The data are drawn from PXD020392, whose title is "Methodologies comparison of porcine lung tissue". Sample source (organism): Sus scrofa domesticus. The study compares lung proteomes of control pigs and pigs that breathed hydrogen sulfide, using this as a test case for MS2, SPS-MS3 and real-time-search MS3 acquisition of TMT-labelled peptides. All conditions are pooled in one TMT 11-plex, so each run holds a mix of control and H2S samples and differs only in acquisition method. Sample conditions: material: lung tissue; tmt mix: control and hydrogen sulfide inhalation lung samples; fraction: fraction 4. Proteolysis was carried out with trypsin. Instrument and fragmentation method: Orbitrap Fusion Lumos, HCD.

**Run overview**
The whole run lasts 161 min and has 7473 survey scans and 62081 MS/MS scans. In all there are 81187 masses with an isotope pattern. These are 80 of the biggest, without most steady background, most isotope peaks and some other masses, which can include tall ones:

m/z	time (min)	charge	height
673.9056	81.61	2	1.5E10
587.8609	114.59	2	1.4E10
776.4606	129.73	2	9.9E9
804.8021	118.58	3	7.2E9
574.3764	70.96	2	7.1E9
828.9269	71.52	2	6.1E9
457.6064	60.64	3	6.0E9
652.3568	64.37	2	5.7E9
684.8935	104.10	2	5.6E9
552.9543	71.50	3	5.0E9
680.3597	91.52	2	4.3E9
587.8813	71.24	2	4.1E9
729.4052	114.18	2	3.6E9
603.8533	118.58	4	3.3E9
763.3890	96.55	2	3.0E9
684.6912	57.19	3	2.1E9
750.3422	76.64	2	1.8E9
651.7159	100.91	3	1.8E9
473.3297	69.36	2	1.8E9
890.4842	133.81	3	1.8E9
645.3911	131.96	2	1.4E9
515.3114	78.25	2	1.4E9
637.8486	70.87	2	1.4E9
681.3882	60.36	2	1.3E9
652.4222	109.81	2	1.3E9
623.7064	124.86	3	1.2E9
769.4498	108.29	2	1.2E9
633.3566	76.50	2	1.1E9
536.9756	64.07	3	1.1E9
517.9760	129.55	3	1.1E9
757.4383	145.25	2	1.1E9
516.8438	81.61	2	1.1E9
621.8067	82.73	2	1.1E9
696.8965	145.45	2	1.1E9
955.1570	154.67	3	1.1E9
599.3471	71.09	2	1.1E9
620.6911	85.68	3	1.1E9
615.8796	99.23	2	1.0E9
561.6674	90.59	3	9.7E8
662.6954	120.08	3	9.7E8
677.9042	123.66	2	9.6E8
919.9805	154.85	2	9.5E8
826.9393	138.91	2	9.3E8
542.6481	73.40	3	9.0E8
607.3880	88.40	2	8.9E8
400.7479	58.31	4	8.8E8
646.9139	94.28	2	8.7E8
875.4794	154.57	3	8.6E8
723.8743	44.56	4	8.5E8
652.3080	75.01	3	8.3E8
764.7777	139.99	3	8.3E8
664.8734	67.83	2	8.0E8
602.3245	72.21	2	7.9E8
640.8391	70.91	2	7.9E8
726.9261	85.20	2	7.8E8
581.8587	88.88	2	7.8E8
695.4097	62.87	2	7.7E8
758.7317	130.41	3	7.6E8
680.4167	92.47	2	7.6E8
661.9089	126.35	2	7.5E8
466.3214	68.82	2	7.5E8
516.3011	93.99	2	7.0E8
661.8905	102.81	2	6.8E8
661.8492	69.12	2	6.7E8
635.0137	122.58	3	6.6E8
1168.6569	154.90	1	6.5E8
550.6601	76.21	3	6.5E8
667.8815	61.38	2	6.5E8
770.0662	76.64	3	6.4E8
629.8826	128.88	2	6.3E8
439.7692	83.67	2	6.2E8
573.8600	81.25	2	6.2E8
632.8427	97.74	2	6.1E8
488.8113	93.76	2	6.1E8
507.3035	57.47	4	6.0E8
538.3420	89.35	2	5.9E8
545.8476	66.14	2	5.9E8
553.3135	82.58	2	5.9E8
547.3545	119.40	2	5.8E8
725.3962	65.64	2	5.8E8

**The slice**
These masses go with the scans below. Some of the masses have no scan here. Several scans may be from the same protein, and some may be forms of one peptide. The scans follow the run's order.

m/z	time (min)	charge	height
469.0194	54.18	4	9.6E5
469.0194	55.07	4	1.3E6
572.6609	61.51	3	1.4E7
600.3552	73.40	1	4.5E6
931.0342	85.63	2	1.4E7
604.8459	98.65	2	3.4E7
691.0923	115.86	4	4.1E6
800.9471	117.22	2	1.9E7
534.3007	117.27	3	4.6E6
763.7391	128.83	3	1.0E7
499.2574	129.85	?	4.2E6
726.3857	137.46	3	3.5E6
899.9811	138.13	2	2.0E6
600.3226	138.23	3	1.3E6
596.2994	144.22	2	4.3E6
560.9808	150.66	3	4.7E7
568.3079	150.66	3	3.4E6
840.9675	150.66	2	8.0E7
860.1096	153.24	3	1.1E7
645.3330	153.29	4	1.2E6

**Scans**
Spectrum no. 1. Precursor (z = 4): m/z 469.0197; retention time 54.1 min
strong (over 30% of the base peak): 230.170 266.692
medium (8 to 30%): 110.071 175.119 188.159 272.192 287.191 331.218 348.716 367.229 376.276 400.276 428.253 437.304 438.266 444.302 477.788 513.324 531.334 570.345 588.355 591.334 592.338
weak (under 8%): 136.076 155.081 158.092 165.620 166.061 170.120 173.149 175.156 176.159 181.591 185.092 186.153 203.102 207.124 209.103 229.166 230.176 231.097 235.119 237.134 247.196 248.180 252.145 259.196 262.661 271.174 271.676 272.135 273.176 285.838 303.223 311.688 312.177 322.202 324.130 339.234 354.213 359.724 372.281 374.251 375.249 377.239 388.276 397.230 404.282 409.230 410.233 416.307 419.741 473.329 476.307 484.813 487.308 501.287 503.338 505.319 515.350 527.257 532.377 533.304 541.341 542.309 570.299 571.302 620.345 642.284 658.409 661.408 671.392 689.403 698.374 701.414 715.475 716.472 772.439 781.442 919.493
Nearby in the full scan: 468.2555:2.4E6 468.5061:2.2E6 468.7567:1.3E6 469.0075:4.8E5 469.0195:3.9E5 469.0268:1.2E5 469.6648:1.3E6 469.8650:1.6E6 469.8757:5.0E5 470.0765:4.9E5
Ions assigned:
imm(H): 110.071
y1-NH3: 158.092
y1: 175.119
cleaved tag: 230.170
y2 2+: 266.692
y5 3+: 285.838
a1: 303.223
int. HAN[+0.9840]: 324.130
b1: 331.218
y4 2+: 359.724
a2: 416.307
y5-NH3 2+: 419.741
y5 2+: 428.253
b2: 444.302
y6 2+: 477.788
a3: 503.338
b3-H2O: 513.324
y2-NH3: 515.350
b3: 531.334
y2: 532.377
y7-H2O 2+: 533.304
y7 2+: 542.309
b4-H2O: 570.345
b4: 588.355
a5: 661.408
b5-H2O: 671.392
b5: 689.403
y4-NH3: 701.414
b6-H2O: 772.439
b7: 919.493
Best candidate: [+229.1629]-TLSGTTEVHAN[+0.9840]K[+229.1629]R
Certainty: 99%
Source protein: Collagen alpha-3(VI) chain (COL6A3, A0A8D0XST9)

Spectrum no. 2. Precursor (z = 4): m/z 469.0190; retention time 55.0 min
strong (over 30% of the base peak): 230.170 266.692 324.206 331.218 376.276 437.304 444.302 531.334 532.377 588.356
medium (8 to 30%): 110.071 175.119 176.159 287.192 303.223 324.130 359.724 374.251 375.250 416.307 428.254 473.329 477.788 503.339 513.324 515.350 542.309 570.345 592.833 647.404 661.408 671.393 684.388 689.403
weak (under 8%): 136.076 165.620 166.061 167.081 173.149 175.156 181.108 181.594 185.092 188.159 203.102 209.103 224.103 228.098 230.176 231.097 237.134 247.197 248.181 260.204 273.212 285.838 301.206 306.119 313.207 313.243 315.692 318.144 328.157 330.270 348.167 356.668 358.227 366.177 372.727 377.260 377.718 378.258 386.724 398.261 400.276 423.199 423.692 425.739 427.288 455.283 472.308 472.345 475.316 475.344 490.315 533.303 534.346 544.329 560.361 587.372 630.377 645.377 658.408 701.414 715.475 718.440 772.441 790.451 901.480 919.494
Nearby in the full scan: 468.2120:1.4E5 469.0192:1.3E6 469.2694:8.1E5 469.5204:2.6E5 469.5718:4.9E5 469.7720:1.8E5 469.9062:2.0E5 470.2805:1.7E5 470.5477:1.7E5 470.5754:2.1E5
The same precursor as scan 1. The peaks in common include scan 1's y1, y2, y2 2+, y4 2+, y5 2+, y5 3+, y6 2+ and y7 2+.
Ions assigned:
imm(H): 110.071
y1: 175.119
int. HA-CO: 181.108
int. TT-H2O: 185.092
int. TT: 203.102
int. HA: 209.103
cleaved tag: 230.170
int. TE: 231.097
int. VH: 237.134
y2 2+: 266.692
y5 3+: 285.838
a1: 303.223
y3-NH3 2+: 315.692
int. HAN[+0.9840]: 324.130
y3 2+: 324.206
b1: 331.218
int. EVH-H2O: 348.167
y4 2+: 359.724
int. EVH: 366.177
a2: 416.307
int. VHAN[+0.9840]: 423.199
y5 2+: 428.254
b2: 444.302
y6 2+: 477.788
a3: 503.339
b3-H2O: 513.324
y2-NH3: 515.350
b3: 531.334
y2: 532.377
y7-H2O 2+: 533.303
y7 2+: 542.309
int. AN[+0.9840]K[+229.1629]: 544.329
a4: 560.361
b4-H2O: 570.345
b4: 588.356
y8 2+: 592.833
y3-NH3: 630.377
y3: 647.404
a5: 661.408
b5-H2O: 671.393
b5: 689.403
y4-NH3: 701.414
y4: 718.440
b6-H2O: 772.441
b6: 790.451
b7-H2O: 901.480
b7: 919.494
Best candidate: [+229.1629]-TLSGTTEVHAN[+0.9840]K[+229.1629]R
Certainty: 99%
Source protein: Collagen alpha-3(VI) chain (COL6A3, A0A8D0XST9)

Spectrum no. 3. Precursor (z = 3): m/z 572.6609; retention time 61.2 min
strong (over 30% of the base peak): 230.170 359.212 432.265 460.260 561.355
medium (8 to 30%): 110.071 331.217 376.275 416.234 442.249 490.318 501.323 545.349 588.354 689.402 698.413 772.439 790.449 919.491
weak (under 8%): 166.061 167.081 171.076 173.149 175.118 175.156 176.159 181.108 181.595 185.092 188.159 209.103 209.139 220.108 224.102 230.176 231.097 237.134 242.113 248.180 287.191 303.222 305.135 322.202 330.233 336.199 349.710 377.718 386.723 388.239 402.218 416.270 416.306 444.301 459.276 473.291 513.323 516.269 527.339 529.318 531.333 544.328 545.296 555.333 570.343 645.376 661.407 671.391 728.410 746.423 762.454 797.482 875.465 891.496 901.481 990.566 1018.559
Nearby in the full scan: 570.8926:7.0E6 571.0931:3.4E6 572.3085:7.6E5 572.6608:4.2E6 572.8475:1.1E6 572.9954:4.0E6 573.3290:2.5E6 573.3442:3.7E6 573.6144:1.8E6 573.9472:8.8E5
Against scan 2, this peptide measures about 157.09 Da lighter. The peaks in common include scan 2's b1, b2, b3, b4, b5, b6 and b7. Shifted by that mass, divided by the ion's charge: scan 2's y3 to 490.318 (y2 here), y4 to 561.355 (y3 here), y5 2+ to 349.710 (y4 2+ here).
Ions assigned:
imm(H): 110.071
cleaved tag: 230.170
a1: 303.222
b1: 331.217
y4 2+: 349.710
y1: 376.275
a2: 416.306
b2: 444.301
y2-NH3: 473.291
y2: 490.318
b3-H2O: 513.323
b3: 531.333
y3-NH3: 544.328
y3: 561.355
b4-H2O: 570.343
b4: 588.354
a5: 661.407
b5-H2O: 671.391
b5: 689.402
y4: 698.413
a6: 762.454
b6-H2O: 772.439
b6: 790.449
y5: 797.482
a7: 891.496
b7-H2O: 901.481
b7: 919.491
a8: 990.566
b8: 1018.559
Best candidate: [+229.1629]-TLSGTTEVHANK[+229.1629]
Certainty: 99%
Source protein: Collagen alpha-3(VI) chain (COL6A3, A0A8D0XST9)

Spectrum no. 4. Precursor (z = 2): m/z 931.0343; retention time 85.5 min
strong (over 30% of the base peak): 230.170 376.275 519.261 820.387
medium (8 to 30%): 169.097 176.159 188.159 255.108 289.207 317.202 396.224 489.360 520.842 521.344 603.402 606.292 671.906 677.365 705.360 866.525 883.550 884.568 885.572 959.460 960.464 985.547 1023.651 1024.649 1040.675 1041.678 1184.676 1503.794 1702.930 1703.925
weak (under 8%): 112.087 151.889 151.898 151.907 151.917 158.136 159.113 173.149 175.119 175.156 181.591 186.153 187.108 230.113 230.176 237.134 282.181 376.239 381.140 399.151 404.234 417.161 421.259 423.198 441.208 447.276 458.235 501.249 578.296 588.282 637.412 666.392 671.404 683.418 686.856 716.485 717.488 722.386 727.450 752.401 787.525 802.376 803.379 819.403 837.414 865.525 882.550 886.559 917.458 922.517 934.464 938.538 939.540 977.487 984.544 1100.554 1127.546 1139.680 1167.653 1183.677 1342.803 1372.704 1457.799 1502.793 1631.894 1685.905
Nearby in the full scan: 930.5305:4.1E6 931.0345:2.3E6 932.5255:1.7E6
Ions assigned:
imm(R-NH3): 112.087
cleaved tag: 230.170
int. PAL: 282.181
a1: 289.207
b1: 317.202
a2: 376.239
y1: 376.275
int. PALN: 396.224
b2: 404.234
int. DSVD: 417.161
int. SVDR: 458.235
y2: 489.360
b3-H2O: 501.249
b3: 519.261
y7 2+: 520.842
y7 2+ M+1: 521.344
a4: 578.296
b4-H2O: 588.282
y3: 603.402
b4: 606.292
y10 2+: 671.404
y10 2+ M+1: 671.906
a5: 677.365
b5: 705.360
y4: 716.485
y4 M+1: 717.488
y5: 787.525
b6-H2O: 802.376
b6-H2O M+1: 803.379
b6: 820.387
y6: 884.568
y6 M+1: 885.572
b7-NH3: 959.460
b7-NH3 M+1: 960.464
y7-NH3: 1023.651
y7-NH3 M+1: 1024.649
y7: 1040.675
y7 M+1: 1041.678
b9-NH3: 1127.546
Best candidate: [+229.1629]-SSDSVDRPALNLK[+229.1629] at M+1
Certainty: 99%
Source protein: Collagen alpha-3(VI) chain (COL6A3, A0A8D0XST9)

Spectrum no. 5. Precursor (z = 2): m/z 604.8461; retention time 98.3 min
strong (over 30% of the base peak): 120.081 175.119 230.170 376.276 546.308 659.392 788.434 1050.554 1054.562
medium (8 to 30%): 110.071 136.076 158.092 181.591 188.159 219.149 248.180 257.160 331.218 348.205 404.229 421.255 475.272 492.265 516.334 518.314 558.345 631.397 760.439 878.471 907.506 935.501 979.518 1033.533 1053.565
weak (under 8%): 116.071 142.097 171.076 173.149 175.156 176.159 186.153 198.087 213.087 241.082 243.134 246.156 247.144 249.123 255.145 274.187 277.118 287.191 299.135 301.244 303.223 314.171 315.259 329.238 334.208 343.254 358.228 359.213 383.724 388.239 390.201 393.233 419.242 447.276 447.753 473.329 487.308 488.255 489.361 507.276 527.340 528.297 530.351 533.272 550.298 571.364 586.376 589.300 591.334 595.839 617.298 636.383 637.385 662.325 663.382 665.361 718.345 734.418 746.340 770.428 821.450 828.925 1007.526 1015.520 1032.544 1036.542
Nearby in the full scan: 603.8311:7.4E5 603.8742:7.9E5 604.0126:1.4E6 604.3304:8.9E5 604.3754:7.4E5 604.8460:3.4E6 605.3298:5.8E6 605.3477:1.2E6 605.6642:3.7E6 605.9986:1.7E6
Ions assigned:
imm(F): 120.081
y1-NH3: 158.092
y1: 175.119
int. FV-CO: 219.149
cleaved tag: 230.170
int. LE: 243.134
int. FV: 247.144
int. EF-CO: 249.123
y2-NH3: 257.160
y2: 274.187
int. EF: 277.118
a1: 303.223
int. ALE: 314.171
b1: 331.218
b2: 388.239
int. LEF: 390.201
y3-NH3: 404.229
y3: 421.255
a3: 447.276
b3: 475.272
a4: 518.314
b4-H2O: 528.297
y4-NH3: 533.272
b4: 546.308
y4: 550.298
precursor-H2O 2+: 595.839
a5: 631.397
b5: 659.392
y5: 663.382
y6: 734.418
a6: 760.439
b6-H2O: 770.428
b6: 788.434
y7: 821.450
y8: 878.471
a7: 907.506
b7: 935.501
Best candidate: [+229.1629]-TGSALEFVR
Certainty: 99%
Source protein: Collagen alpha-3(VI) chain (COL6A3, A0A8D0XST9)

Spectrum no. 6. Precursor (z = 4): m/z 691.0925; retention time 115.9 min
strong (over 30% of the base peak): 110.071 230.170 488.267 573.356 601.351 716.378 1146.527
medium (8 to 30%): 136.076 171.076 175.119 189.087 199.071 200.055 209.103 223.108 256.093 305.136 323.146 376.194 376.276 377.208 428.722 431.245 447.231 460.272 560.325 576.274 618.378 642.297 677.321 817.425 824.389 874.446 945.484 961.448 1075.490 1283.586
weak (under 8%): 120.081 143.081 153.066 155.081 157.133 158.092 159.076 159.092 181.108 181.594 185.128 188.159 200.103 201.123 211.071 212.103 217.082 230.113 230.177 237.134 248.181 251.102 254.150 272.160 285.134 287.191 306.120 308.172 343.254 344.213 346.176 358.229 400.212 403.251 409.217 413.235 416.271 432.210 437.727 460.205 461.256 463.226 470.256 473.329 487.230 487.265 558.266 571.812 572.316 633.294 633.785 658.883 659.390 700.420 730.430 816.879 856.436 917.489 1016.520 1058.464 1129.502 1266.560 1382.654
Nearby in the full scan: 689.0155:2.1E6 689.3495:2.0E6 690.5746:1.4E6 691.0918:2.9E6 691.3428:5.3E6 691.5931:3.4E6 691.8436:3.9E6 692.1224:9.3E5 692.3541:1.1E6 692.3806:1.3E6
Ions assigned:
imm(H): 110.071
imm(F): 120.081
imm(Y): 136.076
int. AA: 143.081
int. AL-CO: 157.133
y1-NH3: 158.092
int. TG: 159.076
y1: 175.119
int. HA-CO: 181.108
int. AL: 185.128
int. N[+0.9840]T-CO: 189.087
int. N[+0.9840]T-H2O: 199.071
int. GAA: 200.103
int. LS: 201.123
int. HA: 209.103
int. TGA-H2O: 212.103
int. N[+0.9840]T: 217.082
int. SY-CO: 223.108
int. TGA: 230.113
cleaved tag: 230.170
int. VH: 237.134
int. SY: 251.102
int. ALS-H2O: 254.150
int. ALS: 272.160
int. HF: 285.134
b1: 287.191
int. VHA: 308.172
int. HAN: 323.146
b2: 344.213
y4: 376.194
a3: 403.251
b3-H2O: 413.235
b3: 431.245
y5: 447.231
int. HANH: 460.205
a4: 460.272
b4-H2O: 470.256
int. SYVH: 487.230
b4: 488.267
y6-H2O: 558.266
a5: 573.356
y6: 576.274
b5: 601.351
y12-H2O 2+: 633.294
y12-NH3 2+: 633.785
y12 2+: 642.297
y7: 677.321
b6: 716.378
y15 2+: 816.879
b7: 817.425
y8: 824.389
b8-H2O: 856.436
b8: 874.446
a9: 917.489
b9: 945.484
y9: 961.448
b10: 1016.520
y10-NH3: 1058.464
y10: 1075.490
y11-NH3: 1129.502
y11: 1146.527
y12-NH3: 1266.560
y12: 1283.586
y13: 1382.654
Best candidate: [+229.1629]-GGSGLN[+0.9840]TGAALSYVHANHFTEAGGSR
Certainty: 99%
Source protein: Collagen alpha-3(VI) chain (COL6A3, A0A8D0XST9)

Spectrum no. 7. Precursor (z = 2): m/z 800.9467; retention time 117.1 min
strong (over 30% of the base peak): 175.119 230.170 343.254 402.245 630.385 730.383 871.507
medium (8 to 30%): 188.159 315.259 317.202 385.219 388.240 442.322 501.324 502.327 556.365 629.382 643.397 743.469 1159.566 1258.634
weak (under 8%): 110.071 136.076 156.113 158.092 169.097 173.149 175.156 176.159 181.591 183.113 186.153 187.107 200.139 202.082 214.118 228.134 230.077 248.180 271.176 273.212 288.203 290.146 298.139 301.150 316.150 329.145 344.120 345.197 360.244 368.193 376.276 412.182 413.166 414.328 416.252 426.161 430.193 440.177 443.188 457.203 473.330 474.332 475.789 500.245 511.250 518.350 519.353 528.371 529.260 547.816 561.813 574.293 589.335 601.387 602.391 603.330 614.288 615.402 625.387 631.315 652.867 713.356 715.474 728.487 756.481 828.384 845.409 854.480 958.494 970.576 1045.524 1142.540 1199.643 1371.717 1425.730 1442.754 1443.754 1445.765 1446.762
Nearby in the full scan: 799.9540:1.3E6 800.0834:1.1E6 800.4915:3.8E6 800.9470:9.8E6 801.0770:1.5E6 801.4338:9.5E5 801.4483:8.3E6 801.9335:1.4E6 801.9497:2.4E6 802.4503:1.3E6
Ions assigned:
y1-NH3: 158.092
y1: 175.119
int. NI-CO: 200.139
int. NS: 202.082
int. VN: 214.118
int. NI: 228.134
int. DN: 230.077
cleaved tag: 230.170
y2-NH3: 271.176
y2: 288.203
int. SLD-H2O: 298.139
int. VNS: 301.150
a1: 315.259
int. SLD: 316.150
int. DVGG: 329.145
b1: 343.254
int. GGDN: 344.120
y3-NH3: 385.219
y3: 402.245
a2: 414.328
int. NSLD: 430.193
b2: 442.322
y4-NH3: 500.245
a3: 528.371
b3: 556.365
y5: 574.293
y6-NH3: 614.288
a4: 615.402
b4-H2O: 625.387
y6: 631.315
b4: 643.397
y7-NH3: 713.356
a5: 728.487
y7: 730.383
b5: 756.481
y8-NH3: 828.384
y8: 845.409
b6-NH3: 854.480
b6: 871.507
y9: 958.494
b7: 970.576
y10: 1045.524
y11-NH3: 1142.540
y11: 1159.566
b10: 1199.643
y12: 1258.634
Best candidate: [+229.1629]-LVNSLDVGGDNIR
Certainty: 99%
Source protein: Collagen alpha-3(VI) chain (COL6A3, A0A8D0XST9)

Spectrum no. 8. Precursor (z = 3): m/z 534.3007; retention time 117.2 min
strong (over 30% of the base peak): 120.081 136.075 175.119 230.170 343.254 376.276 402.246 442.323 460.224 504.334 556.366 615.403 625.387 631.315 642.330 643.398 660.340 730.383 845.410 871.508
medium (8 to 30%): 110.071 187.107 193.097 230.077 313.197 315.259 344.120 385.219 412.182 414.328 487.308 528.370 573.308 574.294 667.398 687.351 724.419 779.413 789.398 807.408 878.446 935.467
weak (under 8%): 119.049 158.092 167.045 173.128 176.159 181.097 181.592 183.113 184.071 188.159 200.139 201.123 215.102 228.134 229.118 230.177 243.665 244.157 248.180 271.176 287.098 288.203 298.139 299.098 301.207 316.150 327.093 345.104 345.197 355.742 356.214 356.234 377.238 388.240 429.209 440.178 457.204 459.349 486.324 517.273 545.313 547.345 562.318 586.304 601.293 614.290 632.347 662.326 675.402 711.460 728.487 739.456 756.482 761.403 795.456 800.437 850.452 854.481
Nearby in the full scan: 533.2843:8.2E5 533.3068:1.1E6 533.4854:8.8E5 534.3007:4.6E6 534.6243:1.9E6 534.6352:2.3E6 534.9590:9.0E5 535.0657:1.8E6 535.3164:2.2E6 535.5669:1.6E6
Same neutral mass as scan 7, at another charge and at about the same time. Shared peaks include scan 7's b6, y1, y2, y3, y5, y6, y7 and y8.
Ions assigned:
y1-NH3: 158.092
int. SL-CO: 173.128
y1: 175.119
int. SL-H2O: 183.113
int. DV-CO: 187.107
int. NI-CO: 200.139
int. SL: 201.123
int. DV: 215.102
int. NI: 228.134
int. LD: 229.118
int. DN: 230.077
cleaved tag: 230.170
y2-NH3: 271.176
int. GDN: 287.098
y2: 288.203
int. SLD-H2O: 298.139
a1: 315.259
int. SLD: 316.150
b1: 343.254
int. GGDN: 344.120
y3-NH3: 385.219
y3: 402.246
a2: 414.328
b2: 442.323
y4: 517.273
a3: 528.370
b3: 556.366
y5: 574.294
y6-NH3: 614.290
a4: 615.403
b4-H2O: 625.387
y6: 631.315
b4: 643.398
a5: 728.487
y7: 730.383
b5-NH3: 739.456
b5: 756.482
y8: 845.410
b6-NH3: 854.481
b6: 871.508
Best candidate: [+229.1629]-LVNSLDVGGDNIR
Certainty: 99%
Source protein: Collagen alpha-3(VI) chain (COL6A3, A0A8D0XST9)

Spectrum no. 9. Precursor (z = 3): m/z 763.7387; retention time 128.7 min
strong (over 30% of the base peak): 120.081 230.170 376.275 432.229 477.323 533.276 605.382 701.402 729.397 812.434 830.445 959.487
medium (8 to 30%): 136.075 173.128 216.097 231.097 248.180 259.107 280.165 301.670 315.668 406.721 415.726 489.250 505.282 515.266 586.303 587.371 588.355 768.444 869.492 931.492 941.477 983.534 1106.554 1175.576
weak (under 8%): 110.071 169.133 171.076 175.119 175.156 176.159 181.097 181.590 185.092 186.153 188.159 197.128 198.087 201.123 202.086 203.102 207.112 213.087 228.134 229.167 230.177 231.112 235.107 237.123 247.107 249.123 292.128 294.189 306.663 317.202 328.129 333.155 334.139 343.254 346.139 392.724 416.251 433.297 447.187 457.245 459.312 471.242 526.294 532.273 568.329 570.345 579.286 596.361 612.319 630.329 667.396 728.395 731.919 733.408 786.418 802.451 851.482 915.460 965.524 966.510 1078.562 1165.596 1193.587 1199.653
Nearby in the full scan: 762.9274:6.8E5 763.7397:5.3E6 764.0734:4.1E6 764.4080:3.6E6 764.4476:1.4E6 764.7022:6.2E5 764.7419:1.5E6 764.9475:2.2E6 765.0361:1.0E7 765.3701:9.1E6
Ions assigned:
imm(F): 120.081
imm(Y): 136.075
int. PV-CO: 169.133
int. VT-CO: 173.128
int. PV: 197.128
int. NT-H2O: 198.087
int. VT: 201.123
int. TE-CO: 203.102
int. FS-CO: 207.112
int. TE-H2O: 213.087
int. NT: 216.097
int. LN: 228.134
cleaved tag: 230.170
int. TE: 231.097
int. FS: 235.107
int. YQ: 292.128
y3-H2O 2+: 294.189
b1: 317.202
y1: 376.275
b2: 432.229
y2-H2O: 459.312
y2: 477.323
a3: 505.282
b3-H2O: 515.266
b3: 533.276
y3-H2O: 587.371
y3-NH3: 588.355
y3: 605.382
b4-H2O: 612.319
b4: 630.329
a5: 701.402
b5: 729.397
y4: 768.444
a6: 802.451
b6-H2O: 812.434
b6: 830.445
y5-H2O: 851.482
y5: 869.492
a7: 931.492
b7-H2O: 941.477
b7: 959.487
y6-H2O: 965.524
y6-NH3: 966.510
y6: 983.534
a8: 1078.562
b8: 1106.554
a9: 1165.596
b9-H2O: 1175.576
b9: 1193.587
Best candidate: [+229.1629]-SDTPVTEFSLNTYQTK[+229.1629]
Certainty: 99%
Source protein: Collagen alpha-3(VI) chain (COL6A3, A0A8D0XST9)

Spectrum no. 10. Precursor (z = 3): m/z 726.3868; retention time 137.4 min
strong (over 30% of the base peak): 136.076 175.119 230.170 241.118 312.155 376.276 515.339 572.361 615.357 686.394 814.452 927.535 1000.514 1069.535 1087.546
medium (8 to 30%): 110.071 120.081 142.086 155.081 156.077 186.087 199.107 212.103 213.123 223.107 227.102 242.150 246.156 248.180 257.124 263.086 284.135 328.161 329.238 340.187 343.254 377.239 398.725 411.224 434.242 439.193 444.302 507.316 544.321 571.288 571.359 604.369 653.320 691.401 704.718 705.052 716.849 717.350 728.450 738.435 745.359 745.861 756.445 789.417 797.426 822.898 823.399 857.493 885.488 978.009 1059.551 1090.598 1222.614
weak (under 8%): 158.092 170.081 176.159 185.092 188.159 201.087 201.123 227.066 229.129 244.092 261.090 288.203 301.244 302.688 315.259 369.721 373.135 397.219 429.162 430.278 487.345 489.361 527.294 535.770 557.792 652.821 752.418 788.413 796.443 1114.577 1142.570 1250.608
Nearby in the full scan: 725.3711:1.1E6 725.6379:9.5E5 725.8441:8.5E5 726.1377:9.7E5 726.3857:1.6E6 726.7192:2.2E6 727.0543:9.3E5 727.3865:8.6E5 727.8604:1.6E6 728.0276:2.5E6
Ions assigned:
imm(Y): 136.076
int. GP: 155.081
y1-NH3: 158.092
y1: 175.119
int. PS: 185.092
int. AN: 186.087
y2-NH3: 229.129
cleaved tag: 230.170
int. LQ: 242.150
y2: 246.156
int. AAN: 257.124
a1: 315.259
int. AANA: 328.161
b1: 343.254
int. PSED: 429.162
y4: 430.278
b2: 444.302
a3: 487.345
b3: 515.339
y5-NH3: 527.294
y5: 544.321
b4: 572.361
y6: 615.357
y7: 686.394
a6: 728.450
b6-H2O: 738.435
y14-H2O 2+: 745.861
b6: 756.445
y8-NH3: 797.426
y8: 814.452
y16-H2O 2+: 822.898
y16-NH3 2+: 823.399
a7: 857.493
b7: 885.488
y9: 927.535
b8: 1000.514
a9: 1059.551
b9-H2O: 1069.535
b9: 1087.546
y10: 1090.598
a10: 1222.614
b10: 1250.608
Best candidate: [+229.1629]-LTAGPSEDSYLQAANALAR
Certainty: 99%
Source protein: Collagen alpha-3(VI) chain (COL6A3, A0A8D0XST9)

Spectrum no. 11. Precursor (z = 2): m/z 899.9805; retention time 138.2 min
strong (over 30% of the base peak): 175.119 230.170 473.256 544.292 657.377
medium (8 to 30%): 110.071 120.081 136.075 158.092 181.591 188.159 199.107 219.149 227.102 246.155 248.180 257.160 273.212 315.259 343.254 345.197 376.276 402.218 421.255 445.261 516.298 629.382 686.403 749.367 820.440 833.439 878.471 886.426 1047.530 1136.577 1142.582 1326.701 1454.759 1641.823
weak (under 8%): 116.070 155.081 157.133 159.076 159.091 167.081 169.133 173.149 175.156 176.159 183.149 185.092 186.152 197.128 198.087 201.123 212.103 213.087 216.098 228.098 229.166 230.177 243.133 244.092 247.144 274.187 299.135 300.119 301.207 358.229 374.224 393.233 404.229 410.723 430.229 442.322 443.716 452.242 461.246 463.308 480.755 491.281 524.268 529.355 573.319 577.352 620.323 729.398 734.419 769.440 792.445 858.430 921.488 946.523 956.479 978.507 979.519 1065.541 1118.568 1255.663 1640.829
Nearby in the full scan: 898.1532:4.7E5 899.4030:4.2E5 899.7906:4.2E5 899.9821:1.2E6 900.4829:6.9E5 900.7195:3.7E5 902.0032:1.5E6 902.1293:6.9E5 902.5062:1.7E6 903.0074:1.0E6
Relative to scan 5, the neutral mass is about 590.27 Da heavier. Shared peaks include that scan's y1, y2, y3, y6 and y8. Shifted by that mass: that scan's b1 to 921.488 (b7 here), b2 to 978.507 (b8 here), b3 to 1065.541 (b9 here), b4 to 1136.577 (b10 here).
Ions assigned:
imm(F): 120.081
imm(Y): 136.075
y1-NH3: 158.092
int. TG: 159.076
y1: 175.119
int. GSA-H2O: 198.087
int. GSA: 216.098
int. FV-CO: 219.149
cleaved tag: 230.170
int. LE: 243.133
int. FV: 247.144
y2-NH3: 257.160
y2: 274.187
b1: 345.197
a2: 374.224
b2: 402.218
y3-NH3: 404.229
y3: 421.255
a3: 445.261
b3: 473.256
a4: 516.298
b4: 544.292
a5: 629.382
b5: 657.377
y6: 734.419
a6: 792.445
b6: 820.440
y8: 878.471
b7: 921.488
b8: 978.507
y9: 979.519
b9-H2O: 1047.530
b9: 1065.541
b10-H2O: 1118.568
b10: 1136.577
y10: 1142.582
y11: 1255.663
y12: 1326.701
y14: 1454.759
Best candidate: [+229.1629]-DGAALYTGSALEFVR
Certainty: 99%
Source protein: Collagen alpha-3(VI) chain (COL6A3, A0A8D0XST9)

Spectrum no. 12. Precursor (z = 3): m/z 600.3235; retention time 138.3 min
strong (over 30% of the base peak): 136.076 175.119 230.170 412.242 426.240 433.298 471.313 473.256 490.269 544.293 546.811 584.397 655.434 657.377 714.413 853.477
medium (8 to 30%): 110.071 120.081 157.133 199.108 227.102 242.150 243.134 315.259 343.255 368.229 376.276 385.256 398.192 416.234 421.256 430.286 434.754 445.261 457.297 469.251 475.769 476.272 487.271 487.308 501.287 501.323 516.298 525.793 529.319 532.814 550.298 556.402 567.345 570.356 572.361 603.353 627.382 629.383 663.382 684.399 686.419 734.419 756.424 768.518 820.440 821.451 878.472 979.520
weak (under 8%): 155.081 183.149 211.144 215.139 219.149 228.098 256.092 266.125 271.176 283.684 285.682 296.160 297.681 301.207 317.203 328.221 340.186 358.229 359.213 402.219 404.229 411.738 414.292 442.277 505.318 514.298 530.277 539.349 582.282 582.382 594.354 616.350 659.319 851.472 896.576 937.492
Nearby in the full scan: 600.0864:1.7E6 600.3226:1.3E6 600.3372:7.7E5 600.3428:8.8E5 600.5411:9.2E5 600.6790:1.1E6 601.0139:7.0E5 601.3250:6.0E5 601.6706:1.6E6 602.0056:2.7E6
The same neutral mass as scan 11, at another charge and at about the same time. The peaks in common include that scan's b4, b5, b6, y1, y3, y6, y8 and y9.
Ions assigned:
imm(F): 120.081
imm(Y): 136.076
y1: 175.119
cleaved tag: 230.170
a1: 317.203
b2: 402.219
y3-NH3: 404.229
y3: 421.256
a3: 445.261
b3: 473.256
a4: 516.298
b4: 544.293
y4: 550.298
a5: 629.383
b5: 657.377
y5: 663.382
y6: 734.419
b6: 820.440
y7: 821.451
y8: 878.472
y9: 979.520
Best candidate: [+229.1629]-DGAALYTGSALEFVR
Certainty: 99%
Source protein: Collagen alpha-3(VI) chain (COL6A3, A0A8D0XST9)

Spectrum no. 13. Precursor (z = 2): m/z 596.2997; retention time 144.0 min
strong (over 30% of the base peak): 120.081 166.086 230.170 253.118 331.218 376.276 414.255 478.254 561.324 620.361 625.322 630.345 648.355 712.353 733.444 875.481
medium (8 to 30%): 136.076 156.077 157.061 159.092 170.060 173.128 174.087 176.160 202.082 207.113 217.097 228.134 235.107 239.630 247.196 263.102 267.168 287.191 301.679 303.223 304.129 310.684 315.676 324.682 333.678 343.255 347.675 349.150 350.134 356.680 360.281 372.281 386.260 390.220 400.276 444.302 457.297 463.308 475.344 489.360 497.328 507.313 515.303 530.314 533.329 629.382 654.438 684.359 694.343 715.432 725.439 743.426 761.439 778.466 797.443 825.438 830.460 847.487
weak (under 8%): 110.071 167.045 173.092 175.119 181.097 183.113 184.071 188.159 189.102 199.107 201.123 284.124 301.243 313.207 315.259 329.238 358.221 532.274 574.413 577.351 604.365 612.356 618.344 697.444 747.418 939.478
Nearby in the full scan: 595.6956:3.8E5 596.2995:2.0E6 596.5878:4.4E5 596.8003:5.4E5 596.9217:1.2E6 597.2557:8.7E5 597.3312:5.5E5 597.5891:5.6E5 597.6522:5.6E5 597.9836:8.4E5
Ions assigned:
imm(F): 120.081
y1: 166.086
cleaved tag: 230.170
y2-H2O: 235.107
y2: 253.118
a1: 303.223
b1: 331.218
y3-H2O: 349.150
y3-NH3: 350.134
b2-CH4SO: 414.255
b2: 478.254
b3-CH4SO: 561.324
b3: 625.322
b4-CH4SO: 648.355
a4: 684.359
b4-H2O: 694.343
b4: 712.353
b5-CH4SO: 761.439
a5: 797.443
b5: 825.438
b6-CH4SO: 875.481
b6: 939.478
Best candidate: [+229.1629]-TM[+15.9949]FSLNSF
Certainty: 99%
Source protein: Collagen alpha-3(VI) chain (COL6A3, A0A8D0XST9)

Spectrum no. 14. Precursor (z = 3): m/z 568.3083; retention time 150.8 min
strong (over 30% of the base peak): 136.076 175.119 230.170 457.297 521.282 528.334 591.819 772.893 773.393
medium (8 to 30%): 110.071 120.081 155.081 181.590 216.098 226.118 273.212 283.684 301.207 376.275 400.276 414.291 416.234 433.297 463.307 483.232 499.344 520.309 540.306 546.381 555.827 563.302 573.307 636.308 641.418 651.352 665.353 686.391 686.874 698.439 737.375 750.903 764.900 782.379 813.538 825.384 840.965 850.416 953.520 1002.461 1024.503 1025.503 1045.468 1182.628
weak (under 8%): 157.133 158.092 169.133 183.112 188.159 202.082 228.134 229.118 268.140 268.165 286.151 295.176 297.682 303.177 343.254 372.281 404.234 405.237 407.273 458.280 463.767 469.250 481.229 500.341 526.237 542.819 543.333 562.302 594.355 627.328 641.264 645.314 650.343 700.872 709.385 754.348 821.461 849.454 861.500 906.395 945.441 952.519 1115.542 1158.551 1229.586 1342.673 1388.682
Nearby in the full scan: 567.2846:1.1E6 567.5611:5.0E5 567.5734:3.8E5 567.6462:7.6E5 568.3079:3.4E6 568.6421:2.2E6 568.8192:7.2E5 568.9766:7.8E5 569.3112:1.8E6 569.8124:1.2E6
Ions assigned:
imm(F): 120.081
imm(Y): 136.076
y1-NH3: 158.092
y1: 175.119
cleaved tag: 230.170
a1: 273.212
y2-NH3: 286.151
b1: 301.207
y2: 303.177
b2: 414.291
a3: 500.341
y4: 521.282
b3: 528.334
precursor-H2O 3+: 562.302
y11-H2O 2+: 636.308
y5-NH3: 641.264
b4: 641.418
y11 2+: 645.314
b5: 698.439
y6-NH3: 754.348
y7-NH3: 825.384
b6: 861.500
y9-NH3: 1045.468
y10-NH3: 1158.551
b9: 1182.628
Best candidate: [+229.1629]-ALNLGYALDFAQR with a sodium ion in place of a proton (+21.982 Da) (unlocalised)
Certainty: 90%
Source protein: Collagen alpha-3(VI) chain (COL6A3, A0A8D0XST9)

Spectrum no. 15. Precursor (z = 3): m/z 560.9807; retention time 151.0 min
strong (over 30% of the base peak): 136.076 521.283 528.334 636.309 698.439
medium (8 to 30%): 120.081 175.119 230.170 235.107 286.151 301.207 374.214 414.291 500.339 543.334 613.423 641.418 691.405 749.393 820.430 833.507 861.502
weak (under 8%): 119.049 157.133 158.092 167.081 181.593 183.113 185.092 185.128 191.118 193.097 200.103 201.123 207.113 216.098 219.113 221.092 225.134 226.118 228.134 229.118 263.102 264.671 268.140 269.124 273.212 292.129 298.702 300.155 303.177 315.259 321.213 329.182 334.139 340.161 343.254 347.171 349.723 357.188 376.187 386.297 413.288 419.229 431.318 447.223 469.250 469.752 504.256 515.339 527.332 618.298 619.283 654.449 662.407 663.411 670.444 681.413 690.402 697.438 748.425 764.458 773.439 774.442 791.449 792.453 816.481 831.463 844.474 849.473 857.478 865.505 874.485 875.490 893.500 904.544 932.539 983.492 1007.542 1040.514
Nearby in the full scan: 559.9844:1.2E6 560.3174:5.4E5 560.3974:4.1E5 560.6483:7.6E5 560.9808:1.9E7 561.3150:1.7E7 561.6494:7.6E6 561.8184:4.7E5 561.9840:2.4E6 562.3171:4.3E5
Against scan 14, this peptide measures about 21.98 Da lighter. The peaks in common include scan 14's b2, b3, b4, b5, b6, y1, y2 and y4.
Ions assigned:
imm(F): 120.081
imm(Y): 136.076
int. AL-CO: 157.133
y1-NH3: 158.092
y1: 175.119
int. AL: 185.128
int. FA-CO: 191.118
int. GY-CO: 193.097
int. AQ: 200.103
int. LD-CO: 201.123
int. YA-CO: 207.113
int. FA: 219.113
int. GY: 221.092
int. LN: 228.134
int. LD: 229.118
cleaved tag: 230.170
int. YA: 235.107
int. DF: 263.102
a1: 273.212
y2-NH3: 286.151
int. GYA: 292.129
int. ALD: 300.155
b1: 301.207
y2: 303.177
int. DFA: 334.139
int. FAQ: 347.171
y3-NH3: 357.188
y3: 374.214
int. LDF: 376.187
a2: 386.297
b2: 414.291
int. ALDF: 447.223
a3: 500.339
y4-NH3: 504.256
y4: 521.283
b3: 528.334
a4: 613.423
y5-H2O: 618.298
y5-NH3: 619.283
y5: 636.309
b4: 641.418
a5: 670.444
b5-NH3: 681.413
b5: 698.439
y6: 749.393
y7: 820.430
a6: 833.507
b6-NH3: 844.474
b6: 861.502
a7: 904.544
b7: 932.539
y8: 983.492
y9: 1040.514
Best candidate: [+229.1629]-ALNLGYALDFAQR
Certainty: 99%
Source protein: Collagen alpha-3(VI) chain (COL6A3, A0A8D0XST9)

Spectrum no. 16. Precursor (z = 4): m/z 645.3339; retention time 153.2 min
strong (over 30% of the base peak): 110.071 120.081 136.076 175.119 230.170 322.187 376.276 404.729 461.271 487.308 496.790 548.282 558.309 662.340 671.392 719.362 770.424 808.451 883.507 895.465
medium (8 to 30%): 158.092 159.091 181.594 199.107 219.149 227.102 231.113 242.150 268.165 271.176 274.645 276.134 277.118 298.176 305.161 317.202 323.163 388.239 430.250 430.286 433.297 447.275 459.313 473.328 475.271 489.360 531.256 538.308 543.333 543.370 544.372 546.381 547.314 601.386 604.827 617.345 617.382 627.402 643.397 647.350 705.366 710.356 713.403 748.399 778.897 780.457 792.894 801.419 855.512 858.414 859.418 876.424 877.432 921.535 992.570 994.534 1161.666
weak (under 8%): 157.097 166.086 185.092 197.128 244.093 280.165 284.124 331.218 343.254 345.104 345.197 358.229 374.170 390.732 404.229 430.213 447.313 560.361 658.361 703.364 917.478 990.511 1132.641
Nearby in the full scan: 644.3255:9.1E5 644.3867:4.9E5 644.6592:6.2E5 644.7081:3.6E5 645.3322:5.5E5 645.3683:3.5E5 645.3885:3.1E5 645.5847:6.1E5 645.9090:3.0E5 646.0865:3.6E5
Ions assigned:
imm(H): 110.071
imm(F): 120.081
y1-NH3: 158.092
y1: 175.119
int. VP: 197.128
int. PE-CO: 199.107
int. PE: 227.102
cleaved tag: 230.170
int. LQ: 242.150
y4 2+: 274.645
int. EF: 277.118
int. TVP-H2O: 280.165
int. TVP: 298.176
y2-NH3: 305.161
y2: 322.187
int. N[+0.9840]DN: 345.104
int. PEF: 374.170
b5 2+: 404.729
b2: 430.250
b6 2+: 461.271
b7 2+: 496.790
y4-NH3: 531.256
b8-H2O 2+: 538.308
b3: 543.333
b8 2+: 547.314
y4: 548.282
b9 2+: 604.827
a4: 643.397
y5: 647.350
b10 2+: 662.340
b4: 671.392
b11-H2O 2+: 710.356
b11 2+: 719.362
y6: 748.399
a5: 780.457
b12 2+: 792.894
b5: 808.451
y15-NH3 2+: 877.432
y7: 895.465
b6: 921.535
b7: 992.570
y8: 994.534
Best candidate: [+229.1629]-AELQHIATN[+0.9840]DNFVFTVPEFR
Certainty: 95%
Source protein: Collagen alpha-3(VI) chain (COL6A3, A0A8D0XST9)

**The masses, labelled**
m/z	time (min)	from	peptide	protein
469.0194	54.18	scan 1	[+229.1629]-TLSGTTEVHAN[+0.9840]K[+229.1629]R	COL6A3
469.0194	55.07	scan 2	[+229.1629]-TLSGTTEVHAN[+0.9840]K[+229.1629]R	COL6A3
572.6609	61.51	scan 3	[+229.1629]-TLSGTTEVHANK[+229.1629]	COL6A3
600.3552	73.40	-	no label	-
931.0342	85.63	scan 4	[+229.1629]-SSDSVDRPALNLK[+229.1629] at M+1	COL6A3
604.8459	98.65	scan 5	[+229.1629]-TGSALEFVR	COL6A3
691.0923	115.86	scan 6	[+229.1629]-GGSGLN[+0.9840]TGAALSYVHANHFTEAGGSR	COL6A3
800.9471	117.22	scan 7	[+229.1629]-LVNSLDVGGDNIR	COL6A3
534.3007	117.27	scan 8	[+229.1629]-LVNSLDVGGDNIR	COL6A3
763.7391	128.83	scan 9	[+229.1629]-SDTPVTEFSLNTYQTK[+229.1629]	COL6A3
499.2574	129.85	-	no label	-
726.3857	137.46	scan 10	[+229.1629]-LTAGPSEDSYLQAANALAR	COL6A3
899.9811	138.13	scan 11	[+229.1629]-DGAALYTGSALEFVR	COL6A3
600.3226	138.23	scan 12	[+229.1629]-DGAALYTGSALEFVR	COL6A3
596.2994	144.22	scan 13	[+229.1629]-TM[+15.9949]FSLNSF	COL6A3
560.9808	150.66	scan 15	[+229.1629]-ALNLGYALDFAQR	COL6A3
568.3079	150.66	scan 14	[+229.1629]-ALNLGYALDFAQR, carrying a sodium ion in place of a proton (+21.982 Da) at an undetermined site	COL6A3
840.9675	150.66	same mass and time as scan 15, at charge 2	[+229.1629]-ALNLGYALDFAQR	COL6A3
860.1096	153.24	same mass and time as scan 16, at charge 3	[+229.1629]-AELQHIATN[+0.9840]DNFVFTVPEFR	COL6A3
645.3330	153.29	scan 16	[+229.1629]-AELQHIATN[+0.9840]DNFVFTVPEFR	COL6A3

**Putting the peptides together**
- Scans 1, 2, 3, 4, 5, 6, 7, 8, 9, 10, 11, 12, 13, 14, 15 and 16: 12 peptides of Collagen alpha-3(VI) chain (COL6A3, A0A8D0XST9). These scans cover residues 291-298, 386-405, 518-532, 625-637, 664-676, 683-698, 712-737, 749-767, 912-924 and 951-963 of its 3191 residues.